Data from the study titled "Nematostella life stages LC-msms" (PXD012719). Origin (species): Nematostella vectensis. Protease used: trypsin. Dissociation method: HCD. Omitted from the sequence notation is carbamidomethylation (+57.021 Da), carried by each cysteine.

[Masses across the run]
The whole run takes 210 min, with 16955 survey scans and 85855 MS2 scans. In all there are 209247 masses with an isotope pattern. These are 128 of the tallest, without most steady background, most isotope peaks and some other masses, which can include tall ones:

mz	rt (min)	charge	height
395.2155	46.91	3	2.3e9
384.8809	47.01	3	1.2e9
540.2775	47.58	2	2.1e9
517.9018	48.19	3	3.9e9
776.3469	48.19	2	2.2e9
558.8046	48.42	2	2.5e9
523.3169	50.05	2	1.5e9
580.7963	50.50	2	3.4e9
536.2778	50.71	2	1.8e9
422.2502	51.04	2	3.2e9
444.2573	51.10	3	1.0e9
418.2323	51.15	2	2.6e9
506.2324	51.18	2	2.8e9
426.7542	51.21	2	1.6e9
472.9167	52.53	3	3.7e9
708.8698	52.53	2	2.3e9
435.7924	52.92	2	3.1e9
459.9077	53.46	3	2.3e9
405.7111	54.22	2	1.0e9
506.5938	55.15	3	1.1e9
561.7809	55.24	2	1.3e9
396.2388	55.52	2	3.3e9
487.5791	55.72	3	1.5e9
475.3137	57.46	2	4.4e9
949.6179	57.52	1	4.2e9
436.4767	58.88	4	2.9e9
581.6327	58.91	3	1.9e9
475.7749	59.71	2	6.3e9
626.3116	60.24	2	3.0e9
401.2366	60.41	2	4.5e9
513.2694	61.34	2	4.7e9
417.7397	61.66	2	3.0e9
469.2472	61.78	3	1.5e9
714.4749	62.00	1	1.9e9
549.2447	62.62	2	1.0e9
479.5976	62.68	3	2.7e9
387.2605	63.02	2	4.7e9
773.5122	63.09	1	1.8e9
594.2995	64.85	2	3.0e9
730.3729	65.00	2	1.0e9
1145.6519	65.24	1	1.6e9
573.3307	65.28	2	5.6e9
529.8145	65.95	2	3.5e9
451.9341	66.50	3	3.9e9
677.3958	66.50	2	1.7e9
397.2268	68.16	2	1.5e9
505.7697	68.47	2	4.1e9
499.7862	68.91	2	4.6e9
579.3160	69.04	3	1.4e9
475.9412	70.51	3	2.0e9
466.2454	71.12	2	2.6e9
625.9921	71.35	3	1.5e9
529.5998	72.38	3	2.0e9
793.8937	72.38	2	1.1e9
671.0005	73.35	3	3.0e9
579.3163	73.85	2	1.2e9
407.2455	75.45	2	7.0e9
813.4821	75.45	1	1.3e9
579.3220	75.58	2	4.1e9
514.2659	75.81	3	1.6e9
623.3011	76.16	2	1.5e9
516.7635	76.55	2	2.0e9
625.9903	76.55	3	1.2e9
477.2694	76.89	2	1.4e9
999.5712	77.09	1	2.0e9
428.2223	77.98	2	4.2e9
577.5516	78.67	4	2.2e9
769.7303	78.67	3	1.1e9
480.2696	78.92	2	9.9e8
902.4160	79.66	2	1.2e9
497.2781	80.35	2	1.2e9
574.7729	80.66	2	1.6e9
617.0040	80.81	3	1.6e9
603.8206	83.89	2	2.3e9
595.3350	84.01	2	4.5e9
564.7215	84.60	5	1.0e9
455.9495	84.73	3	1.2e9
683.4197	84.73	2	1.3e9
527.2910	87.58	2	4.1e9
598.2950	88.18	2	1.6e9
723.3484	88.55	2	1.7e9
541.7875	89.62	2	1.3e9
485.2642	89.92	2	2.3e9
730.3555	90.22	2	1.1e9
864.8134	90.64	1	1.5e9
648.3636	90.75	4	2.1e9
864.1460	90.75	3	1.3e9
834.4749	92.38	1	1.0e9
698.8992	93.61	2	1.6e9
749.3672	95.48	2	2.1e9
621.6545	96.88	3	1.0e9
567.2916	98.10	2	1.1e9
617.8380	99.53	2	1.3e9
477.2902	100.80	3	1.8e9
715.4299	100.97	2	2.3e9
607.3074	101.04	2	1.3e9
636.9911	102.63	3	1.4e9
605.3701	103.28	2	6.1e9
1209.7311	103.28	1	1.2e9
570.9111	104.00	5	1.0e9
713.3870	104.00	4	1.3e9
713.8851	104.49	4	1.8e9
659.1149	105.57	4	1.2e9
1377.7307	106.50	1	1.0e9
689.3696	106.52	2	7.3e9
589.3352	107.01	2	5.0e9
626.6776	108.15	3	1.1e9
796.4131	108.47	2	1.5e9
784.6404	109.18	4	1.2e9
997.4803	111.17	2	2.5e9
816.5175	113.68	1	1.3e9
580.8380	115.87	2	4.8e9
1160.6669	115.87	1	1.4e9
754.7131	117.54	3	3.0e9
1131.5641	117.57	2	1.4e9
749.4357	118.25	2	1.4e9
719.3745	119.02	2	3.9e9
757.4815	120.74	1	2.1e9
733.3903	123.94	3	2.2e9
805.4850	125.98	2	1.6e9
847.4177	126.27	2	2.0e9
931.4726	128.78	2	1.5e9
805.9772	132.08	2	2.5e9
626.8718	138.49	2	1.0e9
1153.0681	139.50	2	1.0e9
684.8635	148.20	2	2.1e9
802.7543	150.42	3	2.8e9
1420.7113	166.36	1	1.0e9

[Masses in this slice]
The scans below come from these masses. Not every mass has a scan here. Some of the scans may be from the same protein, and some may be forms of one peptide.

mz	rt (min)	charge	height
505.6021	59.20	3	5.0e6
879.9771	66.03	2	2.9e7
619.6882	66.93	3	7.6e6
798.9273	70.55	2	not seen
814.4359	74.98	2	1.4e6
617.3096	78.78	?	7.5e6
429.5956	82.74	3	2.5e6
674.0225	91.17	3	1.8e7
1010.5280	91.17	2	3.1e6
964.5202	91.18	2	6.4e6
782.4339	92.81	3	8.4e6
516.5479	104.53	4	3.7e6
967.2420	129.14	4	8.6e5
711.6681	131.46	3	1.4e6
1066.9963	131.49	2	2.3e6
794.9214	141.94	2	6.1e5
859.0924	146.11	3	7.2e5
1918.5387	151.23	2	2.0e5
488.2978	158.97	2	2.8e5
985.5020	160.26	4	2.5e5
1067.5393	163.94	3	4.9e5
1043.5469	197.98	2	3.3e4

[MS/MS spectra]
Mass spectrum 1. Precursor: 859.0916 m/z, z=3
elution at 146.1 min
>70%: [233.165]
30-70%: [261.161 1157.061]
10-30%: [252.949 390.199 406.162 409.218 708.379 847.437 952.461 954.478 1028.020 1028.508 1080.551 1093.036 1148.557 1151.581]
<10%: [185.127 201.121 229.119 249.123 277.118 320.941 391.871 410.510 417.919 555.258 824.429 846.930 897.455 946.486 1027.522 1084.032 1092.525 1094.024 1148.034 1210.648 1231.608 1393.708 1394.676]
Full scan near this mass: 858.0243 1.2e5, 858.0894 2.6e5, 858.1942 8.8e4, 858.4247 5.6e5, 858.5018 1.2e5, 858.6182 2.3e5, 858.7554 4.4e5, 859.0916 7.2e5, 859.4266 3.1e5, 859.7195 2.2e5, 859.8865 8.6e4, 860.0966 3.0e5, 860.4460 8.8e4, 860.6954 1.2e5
Peptide call: LFEEFNTGLEELAKEDWISFR at M+2
P(correct): 99%
Annotated peaks:
* 185.127 = internal-LA
* 201.121 = internal-IS
* 233.165 = a2
* 249.123 = internal-FE-CO
* 261.161 = b2
* 277.118 = internal-FE
* 390.199 = b3
* 406.162 = internal-FEE
* 409.218 = y3
* 708.379 = y5
* 846.930 = y14++
* 847.437 = y14++ M+1
* 897.455 = y15++
* 952.461 = y7
* 954.478 = y16++
* 1028.020 = y17++
* 1080.551 = y8
* 1084.032 = y18-NH3++
* 1092.525 = y18++
* 1148.034 = y19-H2O++
* 1148.557 = y19-NH3++
* 1151.581 = y9
* 1157.061 = y19++
* 1393.708 = y11

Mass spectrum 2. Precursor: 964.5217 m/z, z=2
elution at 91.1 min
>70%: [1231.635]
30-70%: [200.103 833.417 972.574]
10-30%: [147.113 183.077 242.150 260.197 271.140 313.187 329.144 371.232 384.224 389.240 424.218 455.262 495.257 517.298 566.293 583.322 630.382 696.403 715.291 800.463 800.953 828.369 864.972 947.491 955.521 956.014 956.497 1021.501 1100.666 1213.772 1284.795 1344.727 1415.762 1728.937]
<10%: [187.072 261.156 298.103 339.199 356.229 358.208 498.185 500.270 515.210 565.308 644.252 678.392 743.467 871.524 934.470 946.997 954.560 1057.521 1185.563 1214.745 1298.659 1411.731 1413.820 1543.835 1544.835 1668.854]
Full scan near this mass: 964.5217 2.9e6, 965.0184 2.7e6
Peptide call: AQEGEEALKTQLLQELK
P(correct): 99%
Annotated peaks:
* 147.113 = y1
* 183.077 = b2-NH3
* 187.072 = internal-EG
* 200.103 = b2
* 242.150 = internal-QL
* 260.197 = y2
* 329.144 = b3
* 358.208 = internal-KTQ
* 371.232 = y3-H2O
* 389.240 = y3
* 498.185 = b5-NH3
* 500.270 = y4-NH3
* 515.210 = b5
* 517.298 = y4
* 630.382 = y5
* 644.252 = b6
* 715.291 = b7
* 743.467 = y6
* 828.369 = b8
* 864.972 = y15++
* 871.524 = y7
* 954.560 = y8-H2O
* 955.521 = precursor-H2O++
* 956.014 = precursor-NH3++
* 972.574 = y8
* 1057.521 = b10
* 1100.666 = y9
* 1185.563 = b11
* 1284.795 = y11
* 1298.659 = b12
* 1411.731 = b13
* 1413.820 = y12
* 1668.854 = b15
* 1728.937 = y15

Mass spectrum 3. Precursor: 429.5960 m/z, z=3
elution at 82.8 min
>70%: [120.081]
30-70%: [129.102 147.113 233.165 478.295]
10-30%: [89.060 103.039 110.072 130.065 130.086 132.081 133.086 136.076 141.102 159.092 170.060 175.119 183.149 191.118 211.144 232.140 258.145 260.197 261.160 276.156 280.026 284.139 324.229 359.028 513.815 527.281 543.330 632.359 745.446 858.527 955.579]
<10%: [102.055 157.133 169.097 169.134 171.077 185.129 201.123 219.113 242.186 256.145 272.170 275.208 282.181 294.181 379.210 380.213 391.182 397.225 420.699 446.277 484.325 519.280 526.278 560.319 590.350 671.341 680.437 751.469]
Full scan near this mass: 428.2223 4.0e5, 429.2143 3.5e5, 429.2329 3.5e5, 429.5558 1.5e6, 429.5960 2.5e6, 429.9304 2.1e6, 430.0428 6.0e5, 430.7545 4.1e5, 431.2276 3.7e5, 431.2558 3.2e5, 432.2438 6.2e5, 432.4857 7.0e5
Peptide call: IFAPLLLKDEK
P(correct): 99%
Annotated peaks:
* 102.055 = imm. E
* 120.081 = imm. F
* 129.102 = y1-H2O
* 130.086 = y1-NH3
* 141.102 = internal-AP-CO
* 147.113 = y1
* 169.097 = internal-AP
* 183.149 = internal-PL-CO
* 191.118 = internal-FA-CO
* 211.144 = internal-PL
* 219.113 = internal-FA
* 233.165 = a2
* 242.186 = internal-LK
* 258.145 = y2-H2O
* 261.160 = b2
* 276.156 = y2
* 282.181 = internal-APL
* 324.229 = internal-PLL
* 391.182 = y3
* 478.295 = y8++
* 513.815 = y9++
* 519.280 = y4
* 632.359 = y5
* 680.437 = internal-PLLLKD
* 745.446 = y6
* 858.527 = y7
* 955.579 = y8

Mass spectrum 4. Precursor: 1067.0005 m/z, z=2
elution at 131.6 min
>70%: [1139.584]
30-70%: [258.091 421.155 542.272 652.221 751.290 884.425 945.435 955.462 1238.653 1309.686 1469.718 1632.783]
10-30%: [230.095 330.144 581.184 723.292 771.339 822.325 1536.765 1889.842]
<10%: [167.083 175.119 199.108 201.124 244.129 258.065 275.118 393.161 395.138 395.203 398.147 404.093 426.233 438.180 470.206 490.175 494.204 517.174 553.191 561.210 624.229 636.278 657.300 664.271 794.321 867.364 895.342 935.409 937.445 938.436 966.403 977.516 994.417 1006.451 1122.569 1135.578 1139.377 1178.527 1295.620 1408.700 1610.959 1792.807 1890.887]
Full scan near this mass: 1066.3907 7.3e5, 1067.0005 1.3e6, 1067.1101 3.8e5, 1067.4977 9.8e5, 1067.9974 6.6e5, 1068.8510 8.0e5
Peptide call: SGVPCYCAVALALNDFGYR
P(correct): 99%
Annotated peaks:
* 175.119 = y1
* 230.095 = internal-PC-CO
* 244.129 = b3
* 258.091 = internal-PC
* 395.138 = internal-YCA
* 395.203 = y3
* 421.155 = internal-PCY
* 494.204 = internal-YCAV
* 542.272 = y4
* 581.184 = internal-PCYC
* 636.278 = a6
* 652.221 = internal-PCYCA
* 657.300 = y5
* 664.271 = b6
* 751.290 = internal-PCYCAV
* 771.339 = y6
* 884.425 = y7
* 895.342 = b8
* 937.445 = y8-H2O
* 938.436 = y8-NH3
* 945.435 = y16++
* 955.462 = y8
* 994.417 = b9
* 1139.584 = y10
* 1178.527 = b11
* 1238.653 = y11
* 1309.686 = y12
* 1469.718 = y13
* 1632.783 = y14
* 1792.807 = y15

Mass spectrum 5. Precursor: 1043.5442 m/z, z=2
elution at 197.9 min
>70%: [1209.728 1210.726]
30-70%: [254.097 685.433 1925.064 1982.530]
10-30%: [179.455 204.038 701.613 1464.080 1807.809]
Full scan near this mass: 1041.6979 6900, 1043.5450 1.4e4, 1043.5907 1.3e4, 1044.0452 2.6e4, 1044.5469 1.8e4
Peptide call: unassigned

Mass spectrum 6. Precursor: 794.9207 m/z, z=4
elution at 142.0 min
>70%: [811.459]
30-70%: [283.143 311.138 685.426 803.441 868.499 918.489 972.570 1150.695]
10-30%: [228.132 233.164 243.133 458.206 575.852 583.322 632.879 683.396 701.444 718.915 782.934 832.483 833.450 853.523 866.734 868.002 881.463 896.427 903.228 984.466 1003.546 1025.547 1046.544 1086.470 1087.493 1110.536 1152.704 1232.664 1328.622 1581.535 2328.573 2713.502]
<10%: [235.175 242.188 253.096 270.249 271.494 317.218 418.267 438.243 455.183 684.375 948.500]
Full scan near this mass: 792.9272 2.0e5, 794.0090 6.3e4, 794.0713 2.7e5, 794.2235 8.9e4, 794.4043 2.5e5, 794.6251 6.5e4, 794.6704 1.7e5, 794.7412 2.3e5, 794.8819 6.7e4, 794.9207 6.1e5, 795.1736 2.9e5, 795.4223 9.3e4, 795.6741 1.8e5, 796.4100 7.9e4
Peptide call: FYFIGDDDLLEILGQATNPTVIQSHLKK at M+1
P(correct): 90%
Annotated peaks:
* 242.188 = internal-LK
* 243.133 = internal-LE
* 283.143 = a2
* 311.138 = b2
* 418.267 = y7-H2O++
* 458.206 = b3
* 575.852 = y10++
* 632.879 = y11++
* 683.396 = y12++
* 718.915 = y13++
* 782.934 = y14++
* 811.459 = y15++
* 853.523 = y7
* 868.002 = y16++
* 868.499 = y16++ M+1
* 1086.470 = b9
* 1150.695 = y10
* 1328.622 = b11

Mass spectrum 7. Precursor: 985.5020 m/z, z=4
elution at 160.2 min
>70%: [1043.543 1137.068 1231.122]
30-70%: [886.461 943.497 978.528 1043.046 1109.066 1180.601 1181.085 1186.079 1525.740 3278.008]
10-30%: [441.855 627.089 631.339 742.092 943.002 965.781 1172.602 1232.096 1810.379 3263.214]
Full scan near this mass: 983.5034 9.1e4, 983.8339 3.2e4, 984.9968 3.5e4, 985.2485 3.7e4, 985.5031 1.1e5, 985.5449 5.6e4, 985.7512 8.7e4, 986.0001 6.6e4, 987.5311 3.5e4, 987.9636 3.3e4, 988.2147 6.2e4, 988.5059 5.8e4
Peptide call: SITQEVQTIDTFLTSGMEALSTRPQTVEEIGEANLK at M+2
P(correct): 60%
Runners-up: anything else [40%]
Annotated peaks:
* 631.339 = y6
* 886.461 = y16++
* 943.002 = y17++
* 943.497 = y17++ M+1
* 978.528 = y18++
* 1043.046 = y19++
* 1043.543 = y19++ M+1
* 1137.068 = y21++
* 1180.601 = y22++
* 1231.122 = y23++

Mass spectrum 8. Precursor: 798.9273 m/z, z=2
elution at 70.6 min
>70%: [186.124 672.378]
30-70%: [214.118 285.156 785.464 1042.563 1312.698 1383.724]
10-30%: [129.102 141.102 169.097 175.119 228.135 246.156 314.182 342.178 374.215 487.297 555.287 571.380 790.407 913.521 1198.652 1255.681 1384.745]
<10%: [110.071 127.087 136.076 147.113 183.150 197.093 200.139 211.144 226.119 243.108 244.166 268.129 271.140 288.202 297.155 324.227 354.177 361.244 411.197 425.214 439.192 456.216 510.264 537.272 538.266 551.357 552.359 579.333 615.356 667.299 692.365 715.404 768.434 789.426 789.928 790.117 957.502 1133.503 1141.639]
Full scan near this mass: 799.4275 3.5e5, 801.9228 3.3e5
Peptide call: NVAGGGVEQIGQLQAR
P(correct): 99%
Annotated peaks:
* 175.119 = y1
* 186.124 = a2
* 197.093 = b2-NH3
* 214.118 = b2
* 228.135 = internal-VAG
* 243.108 = internal-AGGG
* 246.156 = y2
* 268.129 = b3-NH3
* 271.140 = internal-GGGV
* 285.156 = b3
* 314.182 = a4
* 342.178 = b4
* 374.215 = y3
* 439.192 = b6-NH3
* 456.216 = b6
* 487.297 = y4
* 537.272 = b7-H2O
* 538.266 = b7-NH3
* 555.287 = b7
* 615.356 = y5
* 667.299 = b8-NH3
* 672.378 = y6
* 692.365 = y14++
* 768.434 = y7-NH3
* 785.464 = y7
* 789.928 = precursor-H2O++
* 790.407 = precursor-NH3++
* 913.521 = y8
* 1042.563 = y9
* 1141.639 = y10
* 1198.652 = y11
* 1255.681 = y12
* 1312.698 = y13
* 1383.724 = y14

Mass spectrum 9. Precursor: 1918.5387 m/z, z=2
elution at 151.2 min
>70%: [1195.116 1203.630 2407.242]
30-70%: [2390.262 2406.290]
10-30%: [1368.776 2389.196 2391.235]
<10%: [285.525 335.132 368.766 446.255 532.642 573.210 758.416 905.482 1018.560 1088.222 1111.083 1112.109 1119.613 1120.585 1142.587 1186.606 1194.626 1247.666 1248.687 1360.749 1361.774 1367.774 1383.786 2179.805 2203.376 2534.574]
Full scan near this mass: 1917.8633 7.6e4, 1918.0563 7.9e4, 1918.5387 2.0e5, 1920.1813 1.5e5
Peptide call: unknown

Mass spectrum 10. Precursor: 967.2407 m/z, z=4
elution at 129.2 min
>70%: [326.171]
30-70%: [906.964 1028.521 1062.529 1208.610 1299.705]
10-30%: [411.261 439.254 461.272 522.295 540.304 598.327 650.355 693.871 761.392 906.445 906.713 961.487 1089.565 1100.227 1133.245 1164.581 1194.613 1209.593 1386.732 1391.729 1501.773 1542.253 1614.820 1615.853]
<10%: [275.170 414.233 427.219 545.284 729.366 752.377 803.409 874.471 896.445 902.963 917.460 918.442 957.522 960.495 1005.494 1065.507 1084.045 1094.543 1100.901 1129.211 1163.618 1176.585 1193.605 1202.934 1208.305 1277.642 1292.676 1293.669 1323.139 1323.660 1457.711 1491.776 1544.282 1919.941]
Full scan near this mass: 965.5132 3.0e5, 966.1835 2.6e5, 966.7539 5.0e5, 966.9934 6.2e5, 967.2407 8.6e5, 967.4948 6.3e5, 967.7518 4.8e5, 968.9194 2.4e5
Peptide call: LQPEVITPDNLHQN[+0.9840]VFVSSMLDSPINTLYHSVQK at M+1
P(correct): 35%
Runners-up: LQ[+0.9840]PEVITPDNLHQNVFVSSMLDSPINTLYHSVQK at M+1 [20%]; LQPEVITPDN[+0.9840]LHQNVFVSSMLDSPINTLYHSVQK at M+1 [15%]; LQPEVITPDNLHQNVFVSSMLDSPINTLYHSVQK at M+2 [10%]; anything else [20%]
The extra dalton could be deamidation or an isotope peak.
Annotated peaks (top candidate):
* 275.170 = y2
* 326.171 = internal-PEV
* 411.261 = internal-VITP
* 427.219 = internal-ITPD
* 439.254 = internal-PEVI
* 461.272 = y4
* 540.304 = internal-PEVIT
* 545.284 = y9++
* 598.327 = y5
* 650.355 = y11++
* 693.871 = y12++
* 761.392 = y6
* 874.471 = y7
* 957.522 = y8-H2O
* 960.495 = y17++
* 1062.529 = y28+++
* 1089.565 = y9
* 1100.227 = y29+++
* 1133.245 = y30+++
* 1164.581 = b31+++
* 1208.610 = y32+++
* 1299.705 = y11
* 1323.139 = y23++
* 1323.660 = b24-NH3++
* 1386.732 = y12
* 1501.773 = y13
* 1544.282 = b28-NH3++
* 1614.820 = y14
* 1919.941 = y17

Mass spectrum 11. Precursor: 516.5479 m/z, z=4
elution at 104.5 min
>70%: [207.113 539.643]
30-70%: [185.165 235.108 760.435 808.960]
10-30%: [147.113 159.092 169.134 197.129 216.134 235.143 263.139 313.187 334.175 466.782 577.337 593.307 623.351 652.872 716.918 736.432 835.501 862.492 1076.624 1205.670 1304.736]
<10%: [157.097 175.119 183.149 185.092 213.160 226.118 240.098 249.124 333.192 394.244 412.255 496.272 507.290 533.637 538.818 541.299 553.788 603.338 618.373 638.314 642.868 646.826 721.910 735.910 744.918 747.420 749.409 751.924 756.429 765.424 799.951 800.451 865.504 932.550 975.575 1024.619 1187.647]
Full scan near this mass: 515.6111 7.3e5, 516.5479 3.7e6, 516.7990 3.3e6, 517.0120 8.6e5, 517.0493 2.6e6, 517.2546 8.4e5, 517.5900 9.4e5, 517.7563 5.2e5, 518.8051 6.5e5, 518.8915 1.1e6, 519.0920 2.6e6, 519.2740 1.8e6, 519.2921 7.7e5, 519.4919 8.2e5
Peptide call: AYVLPSKVETLLRPYWK
P(correct): 99%
Annotated peaks:
* 147.113 = y1
* 157.097 = internal-PS-CO
* 159.092 = imm. W
* 185.092 = internal-PS
* 185.165 = internal-VL-CO
* 207.113 = a2
* 213.160 = internal-VL
* 216.134 = internal-SK
* 235.108 = b2
* 235.143 = internal-YV-CO
* 263.139 = internal-YV
* 313.187 = internal-PSK
* 333.192 = y2
* 334.175 = b3
* 412.255 = internal-PSKV
* 507.290 = y12+++
* 538.818 = y8++
* 539.643 = y13+++
* 541.299 = internal-PSKVE
* 577.337 = y14+++
* 593.307 = y4
* 603.338 = y9++
* 652.872 = y10++
* 716.918 = y11++
* 749.409 = y5
* 751.924 = y12-NH3++
* 760.435 = y12++
* 799.951 = y13-H2O++
* 800.451 = y13-NH3++
* 808.960 = y13++
* 862.492 = y6
* 865.504 = y14++
* 975.575 = y7
* 1076.624 = y8
* 1187.647 = y9-H2O
* 1205.670 = y9
* 1304.736 = y10

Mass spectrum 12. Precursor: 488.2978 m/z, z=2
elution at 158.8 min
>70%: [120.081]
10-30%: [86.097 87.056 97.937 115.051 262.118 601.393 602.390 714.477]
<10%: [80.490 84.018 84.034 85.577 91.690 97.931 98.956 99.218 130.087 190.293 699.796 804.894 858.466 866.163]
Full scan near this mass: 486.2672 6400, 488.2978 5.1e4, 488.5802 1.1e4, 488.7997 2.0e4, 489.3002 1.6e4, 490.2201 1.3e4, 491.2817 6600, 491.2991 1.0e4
Peptide call: NFRALKAR
P(correct): 60%
Runners-up: anything else [40%]
Annotated peaks:
* 86.097 = imm. L/I
* 87.056 = a1
* 120.081 = imm. F
* 262.118 = b2
* 714.477 = y6

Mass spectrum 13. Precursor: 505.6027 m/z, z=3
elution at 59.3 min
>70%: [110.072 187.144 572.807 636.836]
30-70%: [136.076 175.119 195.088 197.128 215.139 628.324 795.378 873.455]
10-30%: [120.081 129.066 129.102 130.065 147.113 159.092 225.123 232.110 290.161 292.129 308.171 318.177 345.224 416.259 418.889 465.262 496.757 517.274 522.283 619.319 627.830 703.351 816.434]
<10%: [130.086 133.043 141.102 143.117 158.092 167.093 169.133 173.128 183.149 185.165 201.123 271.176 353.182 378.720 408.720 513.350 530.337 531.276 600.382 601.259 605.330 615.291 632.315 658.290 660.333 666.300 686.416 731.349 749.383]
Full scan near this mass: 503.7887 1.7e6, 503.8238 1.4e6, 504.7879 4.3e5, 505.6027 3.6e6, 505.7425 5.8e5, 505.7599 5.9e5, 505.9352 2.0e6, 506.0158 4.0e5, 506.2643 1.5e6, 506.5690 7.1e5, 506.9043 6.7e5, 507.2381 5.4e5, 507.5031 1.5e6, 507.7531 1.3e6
Peptide call: EIQTNLREDLQR
P(correct): 99%
Annotated peaks:
* 158.092 = y1-NH3
* 175.119 = y1
* 215.139 = a2
* 225.123 = b2-H2O
* 353.182 = b3-H2O
* 408.720 = y6++
* 416.259 = y3
* 465.262 = y7++
* 522.283 = y8++
* 572.807 = y9++
* 627.830 = y10-H2O++
* 628.324 = y10-NH3++
* 636.836 = y10++
* 660.333 = y5
* 816.434 = y6
Looks chimeric with: HGLWGDGLR/2 at m/z 505.76, with b2 195.088, b3 308.171, y3 345.224, y5 517.274, b6 666.300, y6 703.351, y8 873.455

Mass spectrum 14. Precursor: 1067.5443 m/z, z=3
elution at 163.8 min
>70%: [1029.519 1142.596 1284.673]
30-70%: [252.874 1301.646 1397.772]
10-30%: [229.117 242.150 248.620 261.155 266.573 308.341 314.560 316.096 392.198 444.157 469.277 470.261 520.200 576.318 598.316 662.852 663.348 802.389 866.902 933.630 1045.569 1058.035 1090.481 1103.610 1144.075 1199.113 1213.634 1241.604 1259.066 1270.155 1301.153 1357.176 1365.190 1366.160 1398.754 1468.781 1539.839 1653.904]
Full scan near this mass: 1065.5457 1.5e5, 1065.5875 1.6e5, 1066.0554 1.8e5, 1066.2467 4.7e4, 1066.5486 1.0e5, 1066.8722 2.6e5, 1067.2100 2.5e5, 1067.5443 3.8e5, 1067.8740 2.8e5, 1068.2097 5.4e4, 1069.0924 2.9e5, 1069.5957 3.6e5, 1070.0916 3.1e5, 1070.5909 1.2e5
Peptide call: LDIQQGM[+15.9949]LGDCWLLAAIAALTQHSALMNK at M+2
P(correct): 99%
Annotated peaks:
* 229.117 = b2
* 242.150 = internal-IQ
* 261.155 = y2
* 392.198 = y3
* 470.261 = b4
* 576.318 = y5
* 598.316 = b5
* 663.348 = y6
* 802.389 = b7
* 1029.519 = y9
* 1142.596 = y10
* 1199.113 = y22++
* 1213.634 = y11
* 1284.673 = y12
* 1301.153 = y24++
* 1301.646 = y24++ M+1
* 1365.190 = y25++
* 1397.772 = y13
* 1468.781 = y14
* 1539.839 = y15

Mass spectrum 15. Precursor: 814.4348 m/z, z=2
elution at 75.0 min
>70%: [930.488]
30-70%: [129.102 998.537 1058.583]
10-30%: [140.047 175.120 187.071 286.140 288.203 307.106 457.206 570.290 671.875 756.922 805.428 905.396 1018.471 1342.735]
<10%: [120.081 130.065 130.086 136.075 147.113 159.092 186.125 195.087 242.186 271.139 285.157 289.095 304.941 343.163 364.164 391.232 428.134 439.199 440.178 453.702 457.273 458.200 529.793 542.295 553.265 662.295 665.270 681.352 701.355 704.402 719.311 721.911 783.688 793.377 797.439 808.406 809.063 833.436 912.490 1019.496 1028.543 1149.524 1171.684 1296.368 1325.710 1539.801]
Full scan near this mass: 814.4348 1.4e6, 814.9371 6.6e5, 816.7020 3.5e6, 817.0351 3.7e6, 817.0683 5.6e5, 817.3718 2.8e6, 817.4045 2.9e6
Peptide call: DAVGNIKPESLSEIR
P(correct): 99%
Annotated peaks:
* 175.120 = y1
* 187.071 = b2
* 242.186 = internal-IK
* 271.139 = internal-VGN
* 285.157 = internal-GNI
* 286.140 = b3
* 288.203 = y2
* 343.163 = b4
* 439.199 = b5-H2O
* 440.178 = b5-NH3
* 457.206 = b5
* 529.793 = y9++
* 542.295 = a6
* 553.265 = b6-NH3
* 570.290 = b6
* 671.875 = y12++
* 681.352 = b7-NH3
* 704.402 = y6
* 756.922 = y14++
* 805.428 = precursor-H2O++
* 833.436 = y7
* 912.490 = y8-H2O
* 930.488 = y8
* 1058.583 = y9
* 1171.684 = y10
* 1325.710 = y12-NH3
* 1342.735 = y12

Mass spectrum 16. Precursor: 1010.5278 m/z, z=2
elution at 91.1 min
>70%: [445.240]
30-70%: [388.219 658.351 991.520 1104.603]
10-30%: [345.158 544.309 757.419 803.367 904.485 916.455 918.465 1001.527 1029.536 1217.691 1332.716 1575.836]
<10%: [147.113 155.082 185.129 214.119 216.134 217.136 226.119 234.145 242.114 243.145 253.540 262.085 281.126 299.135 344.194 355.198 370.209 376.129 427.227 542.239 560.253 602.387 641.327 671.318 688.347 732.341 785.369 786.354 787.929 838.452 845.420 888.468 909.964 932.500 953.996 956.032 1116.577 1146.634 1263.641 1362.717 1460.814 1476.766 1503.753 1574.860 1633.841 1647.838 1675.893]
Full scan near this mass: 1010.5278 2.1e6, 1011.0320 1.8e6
Peptide call: LACTNKDILSFVNVGPGSK
P(correct): 99%
Annotated peaks:
* 147.113 = y1
* 155.082 = internal-GP
* 185.129 = b2
* 214.119 = internal-VN
* 216.134 = y2-H2O
* 234.145 = y2
* 242.114 = internal-PGS
* 243.145 = internal-NK
* 262.085 = internal-CT
* 299.135 = internal-GPGS
* 344.194 = internal-TNK
* 345.158 = b3
* 370.209 = y4-H2O
* 376.129 = internal-CTN
* 388.219 = y4
* 427.227 = y5-H2O
* 445.240 = y5
* 542.239 = b5-H2O
* 544.309 = y6
* 560.253 = b5
* 641.327 = y7-NH3
* 658.351 = y7
* 671.318 = b6-NH3
* 688.347 = b6
* 757.419 = y8
* 785.369 = b7-H2O
* 786.354 = b7-NH3
* 787.929 = y15++
* 803.367 = b7
* 838.452 = y16++
* 904.485 = y9
* 909.964 = y17-NH3++
* 916.455 = b8
* 918.465 = y17++
* 953.996 = y18++
* 991.520 = y10
* 1001.527 = precursor-H2O++
* 1029.536 = b9
* 1104.603 = y11
* 1116.577 = b10
* 1217.691 = y12
* 1263.641 = b11
* 1332.716 = y13
* 1362.717 = b12
* 1460.814 = y14
* 1476.766 = b13
* 1574.860 = y15
* 1575.836 = b14
* 1675.893 = y16

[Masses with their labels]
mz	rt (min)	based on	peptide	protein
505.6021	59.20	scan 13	EIQTNLREDLQR	Nicotinate phosphoribosyltransferase (A7RQ43)
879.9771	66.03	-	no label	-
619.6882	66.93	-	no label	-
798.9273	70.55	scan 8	NVAGGGVEQIGQLQAR	Cytoplasmic dynein 2 heavy chain 1 (A7SBE7)
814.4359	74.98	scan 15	DAVGNIKPESLSEIR	Cytoplasmic dynein 2 heavy chain 1 (A7SBE7)
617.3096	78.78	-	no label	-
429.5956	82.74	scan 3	IFAPLLLKDEK	Cytoplasmic dynein 2 heavy chain 1 (A7SBE7)
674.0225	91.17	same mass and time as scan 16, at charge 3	LACTNKDILSFVNVGPGSK	CLIC N-terminal domain-containing protein (A7S5C0)
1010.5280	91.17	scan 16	LACTNKDILSFVNVGPGSK	CLIC N-terminal domain-containing protein (A7S5C0)
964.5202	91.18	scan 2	AQEGEEALKTQLLQELK	CLIC N-terminal domain-containing protein (A7S5C0)
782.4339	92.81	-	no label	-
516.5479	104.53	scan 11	AYVLPSKVETLLRPYWK	Nicotinate phosphoribosyltransferase (A7RQ43)
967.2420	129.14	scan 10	LQPEVITPDNLHQN[+0.9840]VFVSSMLDSPINTLYHSVQK at M+1 (only a guess)	Cytoplasmic dynein 2 heavy chain 1 (A7SBE7), if the peptide is right
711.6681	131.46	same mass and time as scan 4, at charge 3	SGVPCYCAVALALNDFGYR	Nicotinate phosphoribosyltransferase (A7RQ43)
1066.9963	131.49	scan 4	SGVPCYCAVALALNDFGYR	Nicotinate phosphoribosyltransferase (A7RQ43)
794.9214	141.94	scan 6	FYFIGDDDLLEILGQATNPTVIQSHLKK at M+1	Cytoplasmic dynein 2 heavy chain 1 (A7SBE7)
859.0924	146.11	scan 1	LFEEFNTGLEELAKEDWISFR at M+2	Cytoplasmic dynein 2 heavy chain 1 (A7SBE7)
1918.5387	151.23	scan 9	no label	-
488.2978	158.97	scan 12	NFRALKAR (uncertain)	Cytoplasmic dynein 2 heavy chain 1 (A7SBE7), if the peptide is right
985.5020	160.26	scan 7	SITQEVQTIDTFLTSGMEALSTRPQTVEEIGEANLK at M+2 (uncertain)	Cytoplasmic dynein 2 heavy chain 1 (A7SBE7), if the peptide is right
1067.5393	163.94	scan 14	LDIQQGM[+15.9949]LGDCWLLAAIAALTQHSALMNK at M+2	Uncharacterized protein (A7S7W7)
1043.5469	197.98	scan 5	no label	-

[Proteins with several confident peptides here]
- Scans 1, 3, 6, 8 and 15: 5 peptides of Cytoplasmic dynein 2 heavy chain 1 (NEMVEDRAFT_v1g244113, A7SBE7). These scans cover residues 117-127, 1009-1024, 1142-1162, 1437-1464 and 3027-3041 of its 4294 residues. Scans 7, 10 and 12 may belong here too.
- Scans 2 and 16: 2 peptides of CLIC N-terminal domain-containing protein (NEMVEDRAFT_v1g242968, A7S5C0). These scans cover residues 100-118 and 131-147 of its 253 residues.
- Scans 4, 11 and 13: 3 peptides of Nicotinate phosphoribosyltransferase (NEMVEDRAFT_v1g89511, A7RQ43). These scans cover residues 289-307, 466-482 and 495-506 of its 546 residues.